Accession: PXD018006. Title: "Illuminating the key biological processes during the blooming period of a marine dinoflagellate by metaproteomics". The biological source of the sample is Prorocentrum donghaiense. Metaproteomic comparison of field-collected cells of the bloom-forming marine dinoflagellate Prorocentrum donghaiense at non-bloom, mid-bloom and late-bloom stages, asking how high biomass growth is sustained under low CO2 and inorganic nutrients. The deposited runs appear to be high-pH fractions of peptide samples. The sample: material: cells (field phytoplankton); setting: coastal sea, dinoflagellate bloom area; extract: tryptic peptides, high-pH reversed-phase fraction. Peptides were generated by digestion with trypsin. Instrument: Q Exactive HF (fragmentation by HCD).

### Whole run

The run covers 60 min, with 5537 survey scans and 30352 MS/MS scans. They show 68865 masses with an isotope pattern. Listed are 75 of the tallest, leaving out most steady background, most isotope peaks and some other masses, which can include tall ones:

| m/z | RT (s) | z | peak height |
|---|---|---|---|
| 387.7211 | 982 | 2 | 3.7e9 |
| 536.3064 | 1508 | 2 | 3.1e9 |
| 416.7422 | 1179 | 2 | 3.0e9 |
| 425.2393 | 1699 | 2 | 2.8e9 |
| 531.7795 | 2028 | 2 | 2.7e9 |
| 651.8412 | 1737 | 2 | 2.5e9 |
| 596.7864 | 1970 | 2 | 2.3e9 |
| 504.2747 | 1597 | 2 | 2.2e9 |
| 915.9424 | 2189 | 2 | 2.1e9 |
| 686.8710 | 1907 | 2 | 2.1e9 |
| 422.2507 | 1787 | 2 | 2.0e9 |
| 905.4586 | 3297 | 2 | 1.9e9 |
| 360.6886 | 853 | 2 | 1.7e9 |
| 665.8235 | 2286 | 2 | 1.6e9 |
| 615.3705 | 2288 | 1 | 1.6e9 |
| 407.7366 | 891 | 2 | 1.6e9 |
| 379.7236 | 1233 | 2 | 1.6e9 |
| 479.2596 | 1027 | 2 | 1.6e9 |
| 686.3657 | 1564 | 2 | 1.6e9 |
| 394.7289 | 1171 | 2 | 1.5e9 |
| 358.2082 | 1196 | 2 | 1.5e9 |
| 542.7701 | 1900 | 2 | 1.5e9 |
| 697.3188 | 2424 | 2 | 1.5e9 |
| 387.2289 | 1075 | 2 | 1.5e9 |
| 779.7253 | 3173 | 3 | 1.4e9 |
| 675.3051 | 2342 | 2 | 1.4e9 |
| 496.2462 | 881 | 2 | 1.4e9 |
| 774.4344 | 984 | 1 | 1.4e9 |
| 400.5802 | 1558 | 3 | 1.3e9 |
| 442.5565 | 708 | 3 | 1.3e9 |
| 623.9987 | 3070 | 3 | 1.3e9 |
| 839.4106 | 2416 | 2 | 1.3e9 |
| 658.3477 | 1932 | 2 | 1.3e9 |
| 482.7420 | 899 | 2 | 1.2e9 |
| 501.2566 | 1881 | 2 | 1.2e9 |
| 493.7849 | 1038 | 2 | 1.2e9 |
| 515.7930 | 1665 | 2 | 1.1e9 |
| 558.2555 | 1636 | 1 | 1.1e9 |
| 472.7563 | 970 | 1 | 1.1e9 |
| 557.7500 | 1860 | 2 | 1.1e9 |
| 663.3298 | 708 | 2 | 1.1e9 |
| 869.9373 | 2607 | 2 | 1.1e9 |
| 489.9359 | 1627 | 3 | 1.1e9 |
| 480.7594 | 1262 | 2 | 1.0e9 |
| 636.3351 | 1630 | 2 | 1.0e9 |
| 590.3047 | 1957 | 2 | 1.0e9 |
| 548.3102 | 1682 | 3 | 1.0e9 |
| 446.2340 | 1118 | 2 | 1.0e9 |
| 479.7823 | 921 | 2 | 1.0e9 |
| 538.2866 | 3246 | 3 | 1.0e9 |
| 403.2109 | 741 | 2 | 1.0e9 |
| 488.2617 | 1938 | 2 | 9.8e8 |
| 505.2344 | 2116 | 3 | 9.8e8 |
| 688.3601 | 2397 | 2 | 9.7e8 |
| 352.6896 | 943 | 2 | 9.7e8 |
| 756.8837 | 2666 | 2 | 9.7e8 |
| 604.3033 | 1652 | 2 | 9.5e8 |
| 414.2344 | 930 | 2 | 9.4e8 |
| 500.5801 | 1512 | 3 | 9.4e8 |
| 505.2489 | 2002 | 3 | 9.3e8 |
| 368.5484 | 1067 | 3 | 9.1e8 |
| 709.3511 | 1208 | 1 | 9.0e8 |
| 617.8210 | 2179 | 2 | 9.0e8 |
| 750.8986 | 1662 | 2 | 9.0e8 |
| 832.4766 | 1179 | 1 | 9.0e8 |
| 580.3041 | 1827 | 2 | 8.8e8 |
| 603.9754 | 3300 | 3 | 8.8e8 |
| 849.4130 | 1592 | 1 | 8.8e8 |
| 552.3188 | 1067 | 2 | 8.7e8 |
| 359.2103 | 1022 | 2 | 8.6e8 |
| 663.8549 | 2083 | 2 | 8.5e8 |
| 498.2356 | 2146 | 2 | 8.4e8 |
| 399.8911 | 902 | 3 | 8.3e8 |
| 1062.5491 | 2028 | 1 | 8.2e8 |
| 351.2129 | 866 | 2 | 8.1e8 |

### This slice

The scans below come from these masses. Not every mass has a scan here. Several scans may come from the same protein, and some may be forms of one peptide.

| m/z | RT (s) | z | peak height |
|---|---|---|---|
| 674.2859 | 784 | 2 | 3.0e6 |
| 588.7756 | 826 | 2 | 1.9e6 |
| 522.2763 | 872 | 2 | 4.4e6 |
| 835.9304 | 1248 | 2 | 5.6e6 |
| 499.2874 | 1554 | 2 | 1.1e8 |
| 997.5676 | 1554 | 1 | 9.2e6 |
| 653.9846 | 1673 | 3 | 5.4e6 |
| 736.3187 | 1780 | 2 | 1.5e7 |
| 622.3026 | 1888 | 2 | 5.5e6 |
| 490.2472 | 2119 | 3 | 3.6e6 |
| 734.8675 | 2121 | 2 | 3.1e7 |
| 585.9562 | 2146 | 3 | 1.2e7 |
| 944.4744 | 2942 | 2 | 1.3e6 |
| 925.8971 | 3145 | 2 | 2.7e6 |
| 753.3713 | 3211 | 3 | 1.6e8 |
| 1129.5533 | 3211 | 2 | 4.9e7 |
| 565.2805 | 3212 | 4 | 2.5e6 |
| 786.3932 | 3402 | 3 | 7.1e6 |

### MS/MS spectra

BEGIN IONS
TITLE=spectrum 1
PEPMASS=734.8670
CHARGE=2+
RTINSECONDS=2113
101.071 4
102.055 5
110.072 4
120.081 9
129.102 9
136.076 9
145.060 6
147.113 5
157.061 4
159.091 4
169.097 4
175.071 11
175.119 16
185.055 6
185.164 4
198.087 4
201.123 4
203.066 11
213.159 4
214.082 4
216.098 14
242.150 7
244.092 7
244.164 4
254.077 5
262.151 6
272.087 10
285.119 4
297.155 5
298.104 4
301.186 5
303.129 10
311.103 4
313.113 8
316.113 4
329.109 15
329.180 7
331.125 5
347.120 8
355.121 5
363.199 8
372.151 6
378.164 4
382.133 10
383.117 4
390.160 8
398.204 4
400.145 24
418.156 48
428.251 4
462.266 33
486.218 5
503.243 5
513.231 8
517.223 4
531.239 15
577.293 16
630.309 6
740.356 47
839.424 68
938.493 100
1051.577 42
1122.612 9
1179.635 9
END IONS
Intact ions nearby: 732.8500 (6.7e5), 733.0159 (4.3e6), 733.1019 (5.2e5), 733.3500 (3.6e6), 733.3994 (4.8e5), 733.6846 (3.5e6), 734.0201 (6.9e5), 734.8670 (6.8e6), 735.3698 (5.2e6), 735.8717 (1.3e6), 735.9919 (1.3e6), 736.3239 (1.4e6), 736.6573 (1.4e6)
Peak assignments:
immonium Y: 136.076
int(SG): 145.060
a(2): 175.071
y(1): 175.119
b(2)-H2O: 185.055
int(IV-CO): 185.164
int(SGA-H2O): 198.087
int(VT): 201.123
b(2): 203.066
int(IV): 213.159
int(SGA): 216.098
int(GAI): 242.150
y(2): 262.151
b(3)-H2O: 272.087
int(SSGA): 303.129
b(4)-H2O: 329.109
int(SGAI): 329.180
b(4): 347.120
y(3): 363.199
int(VYD): 378.164
a(5): 390.160
b(5)-H2O: 400.145
b(5): 418.156
y(4): 462.266
a(6): 503.243
b(6)-H2O: 513.231
b(6): 531.239
y(5): 577.293
b(7): 630.309
y(6): 740.356
y(7): 839.424
y(8): 938.493
y(9): 1051.577
y(10): 1122.612
y(11): 1179.635
Assignment: DSSGAIVVYDVTSR
Certainty: 0.99
Not ruled out: nothing close
Source protein: Ras-related protein Rab-6 (PCOR1329_LOCUS61257, A0ABN9VX64, Prorocentrum cordatum)

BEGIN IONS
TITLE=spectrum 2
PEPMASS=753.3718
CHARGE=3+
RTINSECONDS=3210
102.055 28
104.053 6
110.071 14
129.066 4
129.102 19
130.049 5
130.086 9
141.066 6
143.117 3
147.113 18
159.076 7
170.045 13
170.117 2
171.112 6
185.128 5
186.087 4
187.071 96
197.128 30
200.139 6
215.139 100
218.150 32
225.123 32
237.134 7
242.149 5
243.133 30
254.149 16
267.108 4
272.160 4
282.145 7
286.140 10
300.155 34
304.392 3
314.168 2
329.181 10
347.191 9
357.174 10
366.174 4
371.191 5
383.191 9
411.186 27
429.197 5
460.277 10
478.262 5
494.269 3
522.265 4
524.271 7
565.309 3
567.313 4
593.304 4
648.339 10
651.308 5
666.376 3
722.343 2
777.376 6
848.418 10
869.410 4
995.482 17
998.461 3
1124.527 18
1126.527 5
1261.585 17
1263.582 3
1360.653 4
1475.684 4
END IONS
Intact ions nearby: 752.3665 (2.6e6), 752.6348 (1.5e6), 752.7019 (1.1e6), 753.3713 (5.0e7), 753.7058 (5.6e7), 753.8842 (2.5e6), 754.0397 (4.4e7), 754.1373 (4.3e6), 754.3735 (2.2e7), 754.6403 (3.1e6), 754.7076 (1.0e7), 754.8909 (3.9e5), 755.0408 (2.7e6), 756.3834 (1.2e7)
Peak assignments:
a(1): 102.055
immonium M: 104.053
immonium H: 110.071
int(AG): 129.066
y(1)-H2O: 129.102
y(1)-NH3: 130.086
int(LG-CO): 143.117
y(1): 147.113
int(GE-CO): 159.076
int(LG): 171.112
int(LA): 185.128
int(GE): 187.071
y(2)-H2O: 200.139
a(2): 215.139
y(2): 218.150
b(2)-H2O: 225.123
int(VH): 237.134
int(LAG): 242.149
b(2): 243.133
int(HE): 267.108
a(3): 272.160
b(3)-H2O: 282.145
int(GLD): 286.140
b(3): 300.155
int(ELA): 314.168
y(3)-H2O: 329.181
y(3): 347.191
int(AGLD): 357.174
int(VHE): 366.174
int(GELA): 371.191
b(4)-H2O: 411.186
b(4): 429.197
y(4): 460.277
b(5)-H2O: 524.271
y(6): 648.339
y(7): 777.376
y(8): 848.418
y(9): 995.482
y(10): 1124.527
y(11): 1261.585
y(12): 1360.653
y(13): 1475.684
Assignment: ELGELAGLDVHEFAEGMLEAK
Certainty: 0.99
Not ruled out: nothing close
Source protein: DHHA2 domain-containing protein (PCOR1329_LOCUS62080, A0ABN9VZ21, Prorocentrum cordatum)

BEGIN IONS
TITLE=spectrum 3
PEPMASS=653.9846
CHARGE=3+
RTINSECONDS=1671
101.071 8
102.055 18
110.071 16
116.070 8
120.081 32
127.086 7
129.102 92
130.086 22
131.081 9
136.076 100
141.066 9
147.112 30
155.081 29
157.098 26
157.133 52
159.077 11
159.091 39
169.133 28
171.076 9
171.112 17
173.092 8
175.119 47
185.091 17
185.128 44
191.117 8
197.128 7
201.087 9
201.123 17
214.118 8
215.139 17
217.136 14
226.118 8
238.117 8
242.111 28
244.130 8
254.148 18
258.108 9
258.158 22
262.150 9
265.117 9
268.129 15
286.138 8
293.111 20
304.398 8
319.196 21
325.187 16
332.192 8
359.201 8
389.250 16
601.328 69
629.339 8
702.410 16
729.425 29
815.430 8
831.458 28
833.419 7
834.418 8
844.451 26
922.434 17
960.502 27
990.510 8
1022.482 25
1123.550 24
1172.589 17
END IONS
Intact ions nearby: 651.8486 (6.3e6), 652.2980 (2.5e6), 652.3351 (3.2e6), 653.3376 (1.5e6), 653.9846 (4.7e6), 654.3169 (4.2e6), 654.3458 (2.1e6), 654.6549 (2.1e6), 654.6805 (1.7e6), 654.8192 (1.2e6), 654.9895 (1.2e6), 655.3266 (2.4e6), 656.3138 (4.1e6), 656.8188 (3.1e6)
Peak assignments:
a(2): 131.081
b(2)-H2O: 141.066
b(2): 159.077
immonium W: 159.091
y(1): 175.119
b(3)-H2O: 242.111
y(4)-NH3^2: 244.130
int(STP-H2O): 268.129
int(STP): 286.138
y(3): 389.250
y(5): 601.328
y(6): 729.425
y(7): 844.451
y(10): 1172.589
Assignment: ASTPSASWNDVDKPDTLR
Certainty: 0.90
Not ruled out: nothing close
Source protein: Pre-mRNA-splicing factor 38 (PCOR1329_LOCUS58414, A0ABN9VIP8, Prorocentrum cordatum)

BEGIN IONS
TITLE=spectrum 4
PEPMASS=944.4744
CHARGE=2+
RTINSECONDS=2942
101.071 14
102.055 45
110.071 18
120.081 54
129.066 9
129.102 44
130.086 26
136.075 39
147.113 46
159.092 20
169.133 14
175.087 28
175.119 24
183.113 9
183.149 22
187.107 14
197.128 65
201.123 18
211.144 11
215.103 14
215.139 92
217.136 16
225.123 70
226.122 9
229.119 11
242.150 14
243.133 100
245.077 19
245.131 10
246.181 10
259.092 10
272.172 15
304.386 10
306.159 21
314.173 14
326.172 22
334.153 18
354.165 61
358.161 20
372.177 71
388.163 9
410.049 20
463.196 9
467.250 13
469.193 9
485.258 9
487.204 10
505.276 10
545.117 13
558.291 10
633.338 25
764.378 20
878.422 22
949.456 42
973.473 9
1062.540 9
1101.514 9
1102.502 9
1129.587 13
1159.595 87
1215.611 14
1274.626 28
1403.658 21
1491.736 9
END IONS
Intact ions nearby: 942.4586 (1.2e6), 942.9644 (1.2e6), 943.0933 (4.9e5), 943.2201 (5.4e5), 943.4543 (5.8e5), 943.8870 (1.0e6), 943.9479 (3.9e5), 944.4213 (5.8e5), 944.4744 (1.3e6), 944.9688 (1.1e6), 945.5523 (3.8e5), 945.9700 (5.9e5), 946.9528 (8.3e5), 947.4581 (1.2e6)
Peak assignments: none
Assignment: unknown

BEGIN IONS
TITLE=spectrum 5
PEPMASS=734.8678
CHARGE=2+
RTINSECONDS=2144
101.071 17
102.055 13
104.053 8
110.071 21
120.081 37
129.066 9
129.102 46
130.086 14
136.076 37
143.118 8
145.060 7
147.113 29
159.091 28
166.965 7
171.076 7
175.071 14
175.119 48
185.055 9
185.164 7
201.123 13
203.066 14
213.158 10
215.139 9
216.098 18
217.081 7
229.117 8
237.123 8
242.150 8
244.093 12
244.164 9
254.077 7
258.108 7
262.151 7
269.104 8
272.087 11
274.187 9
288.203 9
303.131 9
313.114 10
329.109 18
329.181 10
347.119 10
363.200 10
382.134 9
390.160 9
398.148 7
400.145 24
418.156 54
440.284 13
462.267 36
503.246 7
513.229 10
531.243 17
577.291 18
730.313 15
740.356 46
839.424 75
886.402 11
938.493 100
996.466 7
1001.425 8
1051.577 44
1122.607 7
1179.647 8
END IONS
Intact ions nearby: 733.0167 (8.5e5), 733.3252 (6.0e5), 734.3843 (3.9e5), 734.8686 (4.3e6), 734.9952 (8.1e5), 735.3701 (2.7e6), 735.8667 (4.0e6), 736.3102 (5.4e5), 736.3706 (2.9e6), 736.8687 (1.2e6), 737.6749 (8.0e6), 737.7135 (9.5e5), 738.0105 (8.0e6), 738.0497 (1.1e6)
Same precursor as scan 1. Recurring here: scan 1's y(3), y(4), y(5), y(6), y(7), y(8), y(9) and y(10).
Peak assignments:
int(GA-CO): 101.071
int(GA): 129.066
immonium Y: 136.076
int(SG): 145.060
a(2): 175.071
y(1): 175.119
b(2)-H2O: 185.055
int(IV-CO): 185.164
int(VT): 201.123
b(2): 203.066
int(IV): 213.158
int(SGA): 216.098
int(GAI): 242.150
y(2): 262.151
b(3)-H2O: 272.087
int(SSGA): 303.131
b(4)-H2O: 329.109
int(SGAI): 329.181
b(4): 347.119
y(3): 363.200
a(5): 390.160
b(5)-H2O: 400.145
b(5): 418.156
y(4): 462.267
a(6): 503.246
b(6)-H2O: 513.229
b(6): 531.243
y(5): 577.291
y(6): 740.356
y(7): 839.424
y(8): 938.493
y(9): 1051.577
y(10): 1122.607
Assignment: DSSGAIVVYDVTSR
Certainty: 0.99
Not ruled out: nothing close
Source protein: Ras-related protein Rab-6 (PCOR1329_LOCUS61257, A0ABN9VX64, Prorocentrum cordatum)

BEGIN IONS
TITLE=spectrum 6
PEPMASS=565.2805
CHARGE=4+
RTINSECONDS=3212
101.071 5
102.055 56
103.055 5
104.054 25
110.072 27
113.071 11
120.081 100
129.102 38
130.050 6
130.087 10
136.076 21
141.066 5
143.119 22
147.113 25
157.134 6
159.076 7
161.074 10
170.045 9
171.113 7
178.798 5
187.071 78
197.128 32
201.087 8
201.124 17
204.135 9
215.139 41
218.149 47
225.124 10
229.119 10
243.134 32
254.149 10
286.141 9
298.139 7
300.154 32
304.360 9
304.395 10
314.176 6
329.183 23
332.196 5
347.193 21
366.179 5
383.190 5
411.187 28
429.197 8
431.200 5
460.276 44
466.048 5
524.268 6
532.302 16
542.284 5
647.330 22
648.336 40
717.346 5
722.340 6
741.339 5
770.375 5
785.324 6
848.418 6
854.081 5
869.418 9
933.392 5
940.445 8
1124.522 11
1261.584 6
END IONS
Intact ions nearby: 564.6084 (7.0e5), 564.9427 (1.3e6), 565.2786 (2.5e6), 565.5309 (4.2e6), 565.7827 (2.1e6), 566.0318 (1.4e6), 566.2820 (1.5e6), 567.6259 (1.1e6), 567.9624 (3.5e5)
The same neutral mass as scan 2, in a different charge state and at about the same time. Shared peaks include that scan's y(1), y(2), y(3), y(4), y(6), y(8), y(10) and y(11).
Peak assignments:
a(1): 102.055
immonium M: 104.054
immonium H: 110.072
immonium F: 120.081
y(1)-H2O: 129.102
y(1)-NH3: 130.087
int(LG-CO): 143.119
y(1): 147.113
int(GE-CO): 159.076
int(LG): 171.113
int(GE): 187.071
int(AE): 201.087
y(2)-NH3: 201.124
a(2): 215.139
y(2): 218.149
b(2)-H2O: 225.124
int(LD): 229.119
b(2): 243.134
int(GLD): 286.141
b(3): 300.154
y(3)-H2O: 329.183
y(3): 347.193
int(VHE): 366.179
b(4)-H2O: 411.187
b(4): 429.197
y(4): 460.276
b(5)-H2O: 524.268
b(5): 542.284
y(6): 648.336
y(8): 848.418
y(10): 1124.522
y(11): 1261.584
Assignment: ELGELAGLDVHEFAEGMLEAK
Certainty: 0.99
Not ruled out: nothing close
Source protein: DHHA2 domain-containing protein (PCOR1329_LOCUS62080, A0ABN9VZ21, Prorocentrum cordatum)

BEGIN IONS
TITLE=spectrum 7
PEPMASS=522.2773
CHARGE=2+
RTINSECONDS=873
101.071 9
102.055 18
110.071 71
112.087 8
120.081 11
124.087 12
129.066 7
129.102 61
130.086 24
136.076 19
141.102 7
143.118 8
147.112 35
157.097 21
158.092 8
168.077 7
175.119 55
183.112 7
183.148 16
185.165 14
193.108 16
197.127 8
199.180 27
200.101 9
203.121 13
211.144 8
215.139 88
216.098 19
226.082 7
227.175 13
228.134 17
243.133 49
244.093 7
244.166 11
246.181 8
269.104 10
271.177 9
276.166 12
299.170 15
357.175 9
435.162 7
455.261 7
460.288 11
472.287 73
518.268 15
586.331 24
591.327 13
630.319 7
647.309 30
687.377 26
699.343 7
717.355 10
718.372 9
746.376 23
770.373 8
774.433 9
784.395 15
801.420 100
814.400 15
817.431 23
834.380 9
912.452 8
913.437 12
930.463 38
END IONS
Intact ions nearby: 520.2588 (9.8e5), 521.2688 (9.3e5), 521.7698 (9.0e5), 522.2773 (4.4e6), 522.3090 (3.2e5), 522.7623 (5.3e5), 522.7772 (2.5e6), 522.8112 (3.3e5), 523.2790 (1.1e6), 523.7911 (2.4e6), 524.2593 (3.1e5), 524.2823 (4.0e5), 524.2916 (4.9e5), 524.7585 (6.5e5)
Peak assignments:
immonium E: 102.055
immonium R-NH3: 112.087
y(1)-NH3: 158.092
y(1): 175.119
int(PV): 197.127
a(2): 215.139
int(NT): 216.098
int(EN-H2O): 226.082
y(4)-NH3^2: 228.134
b(2): 243.133
int(EN): 244.093
y(2): 276.166
b(3): 357.175
y(4)-NH3: 455.261
y(4): 472.287
y(5): 586.331
y(6): 687.377
y(7)-NH3: 784.395
y(7): 801.420
y(8)-H2O: 912.452
y(8)-NH3: 913.437
y(8): 930.463
Assignment: IENTNPVTR
Certainty: 0.99
Not ruled out: nothing close
Source protein: Protein S-acyltransferase (PCOR1329_LOCUS23884, A0ABN9S0Q3, Prorocentrum cordatum)

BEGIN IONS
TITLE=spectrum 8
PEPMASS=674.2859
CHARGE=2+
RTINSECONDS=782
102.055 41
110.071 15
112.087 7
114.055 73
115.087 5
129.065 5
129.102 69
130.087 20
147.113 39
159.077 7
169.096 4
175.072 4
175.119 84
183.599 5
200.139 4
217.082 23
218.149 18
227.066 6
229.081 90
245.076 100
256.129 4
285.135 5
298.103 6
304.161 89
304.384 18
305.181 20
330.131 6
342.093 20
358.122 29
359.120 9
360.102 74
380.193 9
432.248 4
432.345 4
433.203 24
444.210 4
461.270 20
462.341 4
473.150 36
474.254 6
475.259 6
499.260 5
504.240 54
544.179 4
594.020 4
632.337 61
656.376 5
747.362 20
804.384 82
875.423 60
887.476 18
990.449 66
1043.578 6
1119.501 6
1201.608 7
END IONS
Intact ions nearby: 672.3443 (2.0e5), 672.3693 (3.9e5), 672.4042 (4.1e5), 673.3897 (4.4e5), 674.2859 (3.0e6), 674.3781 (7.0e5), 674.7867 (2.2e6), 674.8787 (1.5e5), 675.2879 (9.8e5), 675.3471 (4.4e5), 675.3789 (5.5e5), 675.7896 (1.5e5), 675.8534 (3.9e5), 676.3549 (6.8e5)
Peak assignments:
immonium E: 102.055
immonium R-NH3: 112.087
b(1): 114.055
int(AG): 129.065
y(1): 175.119
int(KA): 200.139
int(DE-CO): 217.082
int(DE-H2O): 227.066
b(2): 229.081
int(DE): 245.076
y(2): 304.161
a(3): 330.131
int(DED-H2O): 342.093
b(3): 358.122
int(DAGD): 359.120
int(DED): 360.102
y(3): 433.203
int(DKAE): 444.210
b(4): 473.150
y(4): 504.240
y(5): 632.337
y(6): 747.362
y(7): 804.384
y(8): 875.423
y(9): 990.449
Assignment: (+42.01)-ADEDAGDKAEER
Certainty: 0.99
Not ruled out: nothing close
Source protein: Ribosomal protein eL8/eL30/eS12/Gadd45 domain-containing protein (PCOR1329_LOCUS30686, A0ABN9SLP5, Prorocentrum cordatum)

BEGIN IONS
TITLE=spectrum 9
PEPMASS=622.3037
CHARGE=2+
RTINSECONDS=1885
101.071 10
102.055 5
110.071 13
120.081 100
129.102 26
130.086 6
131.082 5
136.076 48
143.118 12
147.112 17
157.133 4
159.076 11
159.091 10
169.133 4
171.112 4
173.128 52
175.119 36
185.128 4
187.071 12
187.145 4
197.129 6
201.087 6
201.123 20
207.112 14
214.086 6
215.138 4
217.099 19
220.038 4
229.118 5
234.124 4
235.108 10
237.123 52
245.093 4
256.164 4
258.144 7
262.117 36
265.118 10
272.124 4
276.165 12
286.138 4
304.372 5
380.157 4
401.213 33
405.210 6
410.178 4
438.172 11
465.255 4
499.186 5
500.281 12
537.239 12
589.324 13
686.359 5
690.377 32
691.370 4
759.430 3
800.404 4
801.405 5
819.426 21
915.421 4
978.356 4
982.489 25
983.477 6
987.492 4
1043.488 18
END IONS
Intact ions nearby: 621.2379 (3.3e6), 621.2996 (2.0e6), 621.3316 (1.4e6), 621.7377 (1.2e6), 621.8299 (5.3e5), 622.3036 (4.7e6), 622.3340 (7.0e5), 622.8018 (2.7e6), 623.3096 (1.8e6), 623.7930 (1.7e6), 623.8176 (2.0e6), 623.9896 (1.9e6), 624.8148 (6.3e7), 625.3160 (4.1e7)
Peak assignments:
immonium E: 102.055
immonium W: 159.091
a(2): 173.128
y(1): 175.119
b(2): 201.123
b(3): 258.144
y(3): 401.213
y(4): 500.281
y(5): 686.359
y(6): 800.404
y(7): 915.421
y(9): 1043.488
Assignment: SLGADNWVPER
Certainty: 0.90
Not ruled out: nothing close
Source protein: alpha-1,2-Mannosidase (PCOR1329_LOCUS57101, A0ABN9VDL4, Prorocentrum cordatum)

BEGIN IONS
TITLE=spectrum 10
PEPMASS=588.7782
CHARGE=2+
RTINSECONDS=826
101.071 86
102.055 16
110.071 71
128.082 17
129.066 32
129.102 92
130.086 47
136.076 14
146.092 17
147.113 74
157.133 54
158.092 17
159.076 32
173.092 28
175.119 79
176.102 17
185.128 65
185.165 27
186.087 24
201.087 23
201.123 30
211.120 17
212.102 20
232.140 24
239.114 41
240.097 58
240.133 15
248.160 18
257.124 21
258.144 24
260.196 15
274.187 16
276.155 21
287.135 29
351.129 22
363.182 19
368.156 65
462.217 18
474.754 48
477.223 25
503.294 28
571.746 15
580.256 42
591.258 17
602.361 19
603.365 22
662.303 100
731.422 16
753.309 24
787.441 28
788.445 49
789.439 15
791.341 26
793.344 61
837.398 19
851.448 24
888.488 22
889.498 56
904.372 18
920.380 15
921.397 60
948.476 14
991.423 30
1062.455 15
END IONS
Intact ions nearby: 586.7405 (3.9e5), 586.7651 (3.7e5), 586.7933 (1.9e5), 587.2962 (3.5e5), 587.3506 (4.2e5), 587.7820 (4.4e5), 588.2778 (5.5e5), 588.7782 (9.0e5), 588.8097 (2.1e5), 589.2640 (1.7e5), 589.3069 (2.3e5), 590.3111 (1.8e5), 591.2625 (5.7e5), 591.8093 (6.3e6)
Peak assignments:
immonium E: 102.055
y(1)-H2O: 129.102
y(1)-NH3: 130.086
y(1): 147.113
a(2): 157.133
b(2): 185.128
y(2)-H2O: 258.144
y(2): 276.155
y(4): 462.217
y(5): 591.258
y(7): 791.341
y(8): 920.380
y(9): 991.423
y(10): 1062.455
Assignment: LAAEAEEGEEK with an M+1 precursor
Certainty: 0.99
Not ruled out: nothing close
Source protein: rRNA 2'-O-methyltransferase fibrillarin (PCOR1329_LOCUS78496, A0ABN9XSI9, Prorocentrum cordatum)

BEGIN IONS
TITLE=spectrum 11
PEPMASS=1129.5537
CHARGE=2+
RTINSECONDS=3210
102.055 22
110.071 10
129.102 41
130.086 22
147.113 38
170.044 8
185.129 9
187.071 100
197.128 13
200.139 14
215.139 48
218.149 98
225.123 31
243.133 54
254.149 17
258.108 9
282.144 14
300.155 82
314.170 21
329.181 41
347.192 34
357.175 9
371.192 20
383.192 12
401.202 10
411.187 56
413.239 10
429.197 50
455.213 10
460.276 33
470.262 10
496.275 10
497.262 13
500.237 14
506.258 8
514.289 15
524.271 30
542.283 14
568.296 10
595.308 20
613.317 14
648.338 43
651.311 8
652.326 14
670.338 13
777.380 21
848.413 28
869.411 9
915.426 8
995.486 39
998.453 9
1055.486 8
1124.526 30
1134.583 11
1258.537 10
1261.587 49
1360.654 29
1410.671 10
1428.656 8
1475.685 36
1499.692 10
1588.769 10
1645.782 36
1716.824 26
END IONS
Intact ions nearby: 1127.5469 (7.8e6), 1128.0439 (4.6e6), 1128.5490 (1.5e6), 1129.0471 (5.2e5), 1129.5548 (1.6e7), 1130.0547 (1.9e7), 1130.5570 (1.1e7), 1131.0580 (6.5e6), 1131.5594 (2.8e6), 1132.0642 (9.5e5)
Same neutral mass as scan 6, at another charge and at about the same time. The peaks in common include that scan's y(1), y(2), y(3), y(4), y(6), y(8), y(10) and y(11).
Peak assignments:
a(1): 102.055
immonium H: 110.071
y(1)-H2O: 129.102
y(1)-NH3: 130.086
y(1): 147.113
int(LA): 185.129
int(GE): 187.071
y(2)-H2O: 200.139
a(2): 215.139
y(2): 218.149
b(2)-H2O: 225.123
b(2): 243.133
int(AEG): 258.108
b(3)-H2O: 282.144
b(3): 300.155
int(ELA): 314.170
y(3)-H2O: 329.181
y(3): 347.192
int(AGLD): 357.175
int(GELA): 371.192
a(4): 401.202
b(4)-H2O: 411.187
int(LGEL): 413.239
b(4): 429.197
y(4): 460.276
a(5): 514.289
b(5)-H2O: 524.271
b(5): 542.283
b(6)-H2O: 595.308
b(6): 613.317
y(6): 648.338
b(7)-H2O: 652.326
b(7): 670.338
y(7): 777.380
y(8): 848.413
y(9): 995.486
y(10): 1124.526
b(11): 1134.583
y(11): 1261.587
y(12): 1360.654
y(13): 1475.685
y(14): 1588.769
y(15): 1645.782
y(16): 1716.824
Assignment: ELGELAGLDVHEFAEGMLEAK
Certainty: 0.99
Not ruled out: nothing close
Source protein: DHHA2 domain-containing protein (PCOR1329_LOCUS62080, A0ABN9VZ21, Prorocentrum cordatum)

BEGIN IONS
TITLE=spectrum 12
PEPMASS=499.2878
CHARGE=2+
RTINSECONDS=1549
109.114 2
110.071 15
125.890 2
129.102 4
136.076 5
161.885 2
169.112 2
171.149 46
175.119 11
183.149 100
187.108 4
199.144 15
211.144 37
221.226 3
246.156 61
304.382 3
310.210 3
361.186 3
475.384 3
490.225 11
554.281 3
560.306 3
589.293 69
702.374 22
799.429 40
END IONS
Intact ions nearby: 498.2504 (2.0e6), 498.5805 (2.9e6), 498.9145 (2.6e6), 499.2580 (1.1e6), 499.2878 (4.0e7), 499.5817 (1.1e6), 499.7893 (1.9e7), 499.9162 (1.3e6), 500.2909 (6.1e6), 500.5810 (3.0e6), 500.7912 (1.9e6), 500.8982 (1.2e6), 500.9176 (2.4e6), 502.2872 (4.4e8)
Peak assignments:
a(2): 171.149
y(1): 175.119
int(PI-CO): 183.149
b(2): 199.144
int(PI): 211.144
y(2): 246.156
int(VPI): 310.210
y(3): 361.186
y(4): 490.225
int(PIVED): 554.281
y(5): 589.293
y(6): 702.374
y(7): 799.429
Assignment: VVPIVEDAR
Certainty: 0.99
Not ruled out: nothing close
Source protein: rRNA 2'-O-methyltransferase fibrillarin (PCOR1329_LOCUS78496, A0ABN9XSI9, Prorocentrum cordatum)

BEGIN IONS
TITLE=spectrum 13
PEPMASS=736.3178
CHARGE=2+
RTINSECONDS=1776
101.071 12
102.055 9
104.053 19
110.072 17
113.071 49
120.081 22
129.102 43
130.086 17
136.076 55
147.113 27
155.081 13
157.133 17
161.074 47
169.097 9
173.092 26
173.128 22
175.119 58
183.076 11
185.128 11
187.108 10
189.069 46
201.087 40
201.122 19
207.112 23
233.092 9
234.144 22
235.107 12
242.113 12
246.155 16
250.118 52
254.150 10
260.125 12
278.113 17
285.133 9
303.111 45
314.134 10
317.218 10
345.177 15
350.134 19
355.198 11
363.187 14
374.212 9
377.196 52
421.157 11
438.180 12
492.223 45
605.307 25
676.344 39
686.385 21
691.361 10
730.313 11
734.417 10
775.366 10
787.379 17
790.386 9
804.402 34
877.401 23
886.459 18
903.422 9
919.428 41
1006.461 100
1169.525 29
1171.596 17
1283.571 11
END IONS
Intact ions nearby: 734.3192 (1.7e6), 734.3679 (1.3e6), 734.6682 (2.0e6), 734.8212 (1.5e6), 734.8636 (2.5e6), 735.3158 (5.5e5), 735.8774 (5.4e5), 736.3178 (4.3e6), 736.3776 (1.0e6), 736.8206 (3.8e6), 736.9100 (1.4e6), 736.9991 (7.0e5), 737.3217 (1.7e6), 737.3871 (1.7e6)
Peak assignments:
immonium Q: 101.071
immonium M: 104.053
immonium Y: 136.076
int(AI-CO): 157.133
a(2): 161.074
y(1): 175.119
int(AI): 185.128
b(2): 189.069
y(2): 246.155
int(NY-CO): 250.118
int(NY): 278.113
b(3): 303.111
y(3): 377.196
y(4): 492.223
y(5): 605.307
y(6): 676.344
y(7)-NH3: 787.379
y(7): 804.402
y(8): 919.428
y(9): 1006.461
y(10): 1169.525
y(11): 1283.571
Assignment: GMNYSDQAIDMAR
Certainty: 0.99
Not ruled out: nothing close
Source protein: tRNA synthetases class I catalytic domain-containing protein (PCOR1329_LOCUS3451, A0ABN9PJ72, Prorocentrum cordatum)

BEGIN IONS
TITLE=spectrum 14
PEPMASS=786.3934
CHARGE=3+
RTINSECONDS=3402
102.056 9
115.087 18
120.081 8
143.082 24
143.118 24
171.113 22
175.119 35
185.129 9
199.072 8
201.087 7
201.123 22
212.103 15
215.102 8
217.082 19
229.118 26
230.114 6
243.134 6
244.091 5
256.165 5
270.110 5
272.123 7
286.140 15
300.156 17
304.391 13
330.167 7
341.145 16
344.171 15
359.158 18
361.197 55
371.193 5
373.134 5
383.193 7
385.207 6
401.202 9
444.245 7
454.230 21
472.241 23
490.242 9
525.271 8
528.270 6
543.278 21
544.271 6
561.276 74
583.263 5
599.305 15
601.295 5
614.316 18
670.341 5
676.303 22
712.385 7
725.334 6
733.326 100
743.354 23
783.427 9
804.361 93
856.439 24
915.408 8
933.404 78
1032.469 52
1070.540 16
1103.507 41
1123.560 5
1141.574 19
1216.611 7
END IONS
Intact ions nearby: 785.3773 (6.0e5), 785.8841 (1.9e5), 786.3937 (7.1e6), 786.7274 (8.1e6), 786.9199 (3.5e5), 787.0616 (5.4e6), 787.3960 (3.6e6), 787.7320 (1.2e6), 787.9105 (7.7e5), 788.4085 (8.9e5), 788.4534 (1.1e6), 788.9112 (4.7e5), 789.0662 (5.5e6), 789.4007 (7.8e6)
Peak assignments:
immonium E: 102.056
a(2): 115.087
b(2): 143.082
int(AV-CO): 143.118
int(AV): 171.113
y(1): 175.119
int(LA): 185.129
int(SE-H2O): 199.072
int(AE): 201.087
int(VE-CO): 201.123
b(3)-H2O: 212.103
int(VD): 215.102
int(SE): 217.082
int(VE): 229.118
b(3): 230.114
int(EL): 243.134
int(AGD): 244.091
int(LAA): 256.165
int(AAE): 272.123
int(VDA): 286.140
int(DAL): 300.156
int(SEL): 330.167
b(4)-H2O: 341.145
y(2)-NH3: 344.171
b(4): 359.158
y(2): 361.197
int(DALA): 371.193
int(EAGD): 373.134
int(ELAA): 385.207
int(ASEL): 401.202
a(5): 444.245
b(5)-H2O: 454.230
b(5): 472.241
y(3): 490.242
b(6)-H2O: 525.271
b(6): 543.278
y(4): 561.276
b(7): 614.316
y(5): 676.303
b(8)-H2O: 725.334
y(6): 733.326
b(8): 743.354
y(7): 804.361
b(9): 856.439
y(8)-H2O: 915.408
y(8): 933.404
y(9): 1032.469
b(11): 1070.540
y(10): 1103.507
b(12)-H2O: 1123.560
b(12): 1141.574
y(11): 1216.611
Assignment: AASELAAEIVDALAVEAGDAEWR
Certainty: 0.99
Not ruled out: nothing close
Source protein: Uncharacterized protein (PCOR1329_LOCUS63758, A0ABN9W3M9, Prorocentrum cordatum)

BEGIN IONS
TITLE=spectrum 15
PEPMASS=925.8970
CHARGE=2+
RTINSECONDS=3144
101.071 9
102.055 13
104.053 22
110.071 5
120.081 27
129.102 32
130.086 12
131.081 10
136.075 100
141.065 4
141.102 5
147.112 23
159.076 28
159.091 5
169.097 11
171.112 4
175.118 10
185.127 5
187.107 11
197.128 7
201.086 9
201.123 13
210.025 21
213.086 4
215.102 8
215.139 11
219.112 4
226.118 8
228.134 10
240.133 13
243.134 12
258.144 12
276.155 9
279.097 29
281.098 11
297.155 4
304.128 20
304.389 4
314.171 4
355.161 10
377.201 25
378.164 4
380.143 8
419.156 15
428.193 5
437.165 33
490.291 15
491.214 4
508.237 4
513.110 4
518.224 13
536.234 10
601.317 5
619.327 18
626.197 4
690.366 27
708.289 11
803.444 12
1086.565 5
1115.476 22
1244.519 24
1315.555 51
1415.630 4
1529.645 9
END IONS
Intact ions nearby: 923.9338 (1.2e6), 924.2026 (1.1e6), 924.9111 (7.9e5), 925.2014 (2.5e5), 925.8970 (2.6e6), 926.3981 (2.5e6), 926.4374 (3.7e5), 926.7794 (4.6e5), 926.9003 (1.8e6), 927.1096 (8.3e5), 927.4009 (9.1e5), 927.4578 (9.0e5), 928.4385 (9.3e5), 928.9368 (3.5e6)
Peak assignments: none
Assignment: unidentified

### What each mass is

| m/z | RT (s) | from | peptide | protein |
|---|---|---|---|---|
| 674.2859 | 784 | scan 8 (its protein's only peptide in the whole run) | (+42.01)-ADEDAGDKAEER | Ribosomal protein eL8/eL30/eS12/Gadd45 domain-containing protein (A0ABN9SLP5) (rests on one peptide) |
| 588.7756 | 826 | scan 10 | LAAEAEEGEEK with an M+1 precursor | rRNA 2'-O-methyltransferase fibrillarin (A0ABN9XSI9) |
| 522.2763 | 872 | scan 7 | IENTNPVTR | Protein S-acyltransferase (A0ABN9S0Q3) |
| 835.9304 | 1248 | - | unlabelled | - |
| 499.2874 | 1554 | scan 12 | VVPIVEDAR | rRNA 2'-O-methyltransferase fibrillarin (A0ABN9XSI9) |
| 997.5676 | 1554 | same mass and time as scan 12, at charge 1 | VVPIVEDAR | rRNA 2'-O-methyltransferase fibrillarin (A0ABN9XSI9) |
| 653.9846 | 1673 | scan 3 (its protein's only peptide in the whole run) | ASTPSASWNDVDKPDTLR | Pre-mRNA-splicing factor 38 (A0ABN9VIP8) (rests on one peptide) |
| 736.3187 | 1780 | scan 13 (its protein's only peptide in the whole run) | GMNYSDQAIDMAR | tRNA synthetases class I catalytic domain-containing protein (A0ABN9PJ72) (rests on one peptide) |
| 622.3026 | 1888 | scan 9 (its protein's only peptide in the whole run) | SLGADNWVPER | alpha-1,2-Mannosidase (A0ABN9VDL4) (rests on one peptide) |
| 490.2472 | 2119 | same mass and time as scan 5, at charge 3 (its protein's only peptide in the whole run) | DSSGAIVVYDVTSR | Ras-related protein Rab-6 (A0ABN9VX64) (rests on one peptide) |
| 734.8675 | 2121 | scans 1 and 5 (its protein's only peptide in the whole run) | DSSGAIVVYDVTSR | Ras-related protein Rab-6 (A0ABN9VX64) (rests on one peptide) |
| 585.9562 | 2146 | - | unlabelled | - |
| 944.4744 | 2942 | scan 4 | unlabelled | - |
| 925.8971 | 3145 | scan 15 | unlabelled | - |
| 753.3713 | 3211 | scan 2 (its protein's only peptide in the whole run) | ELGELAGLDVHEFAEGMLEAK | DHHA2 domain-containing protein (A0ABN9VZ21) (rests on one peptide) |
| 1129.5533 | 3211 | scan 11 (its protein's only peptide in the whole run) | ELGELAGLDVHEFAEGMLEAK | DHHA2 domain-containing protein (A0ABN9VZ21) (rests on one peptide) |
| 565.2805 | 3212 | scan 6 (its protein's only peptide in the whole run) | ELGELAGLDVHEFAEGMLEAK | DHHA2 domain-containing protein (A0ABN9VZ21) (rests on one peptide) |
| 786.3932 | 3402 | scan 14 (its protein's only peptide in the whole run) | AASELAAEIVDALAVEAGDAEWR | Uncharacterized protein (A0ABN9W3M9) (rests on one peptide) |

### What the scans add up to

- Scans 10 and 12: 2 peptides of rRNA 2'-O-methyltransferase fibrillarin (PCOR1329_LOCUS78496, A0ABN9XSI9, Prorocentrum cordatum). These scans cover residues 162-172 and 251-259 of its 364 residues.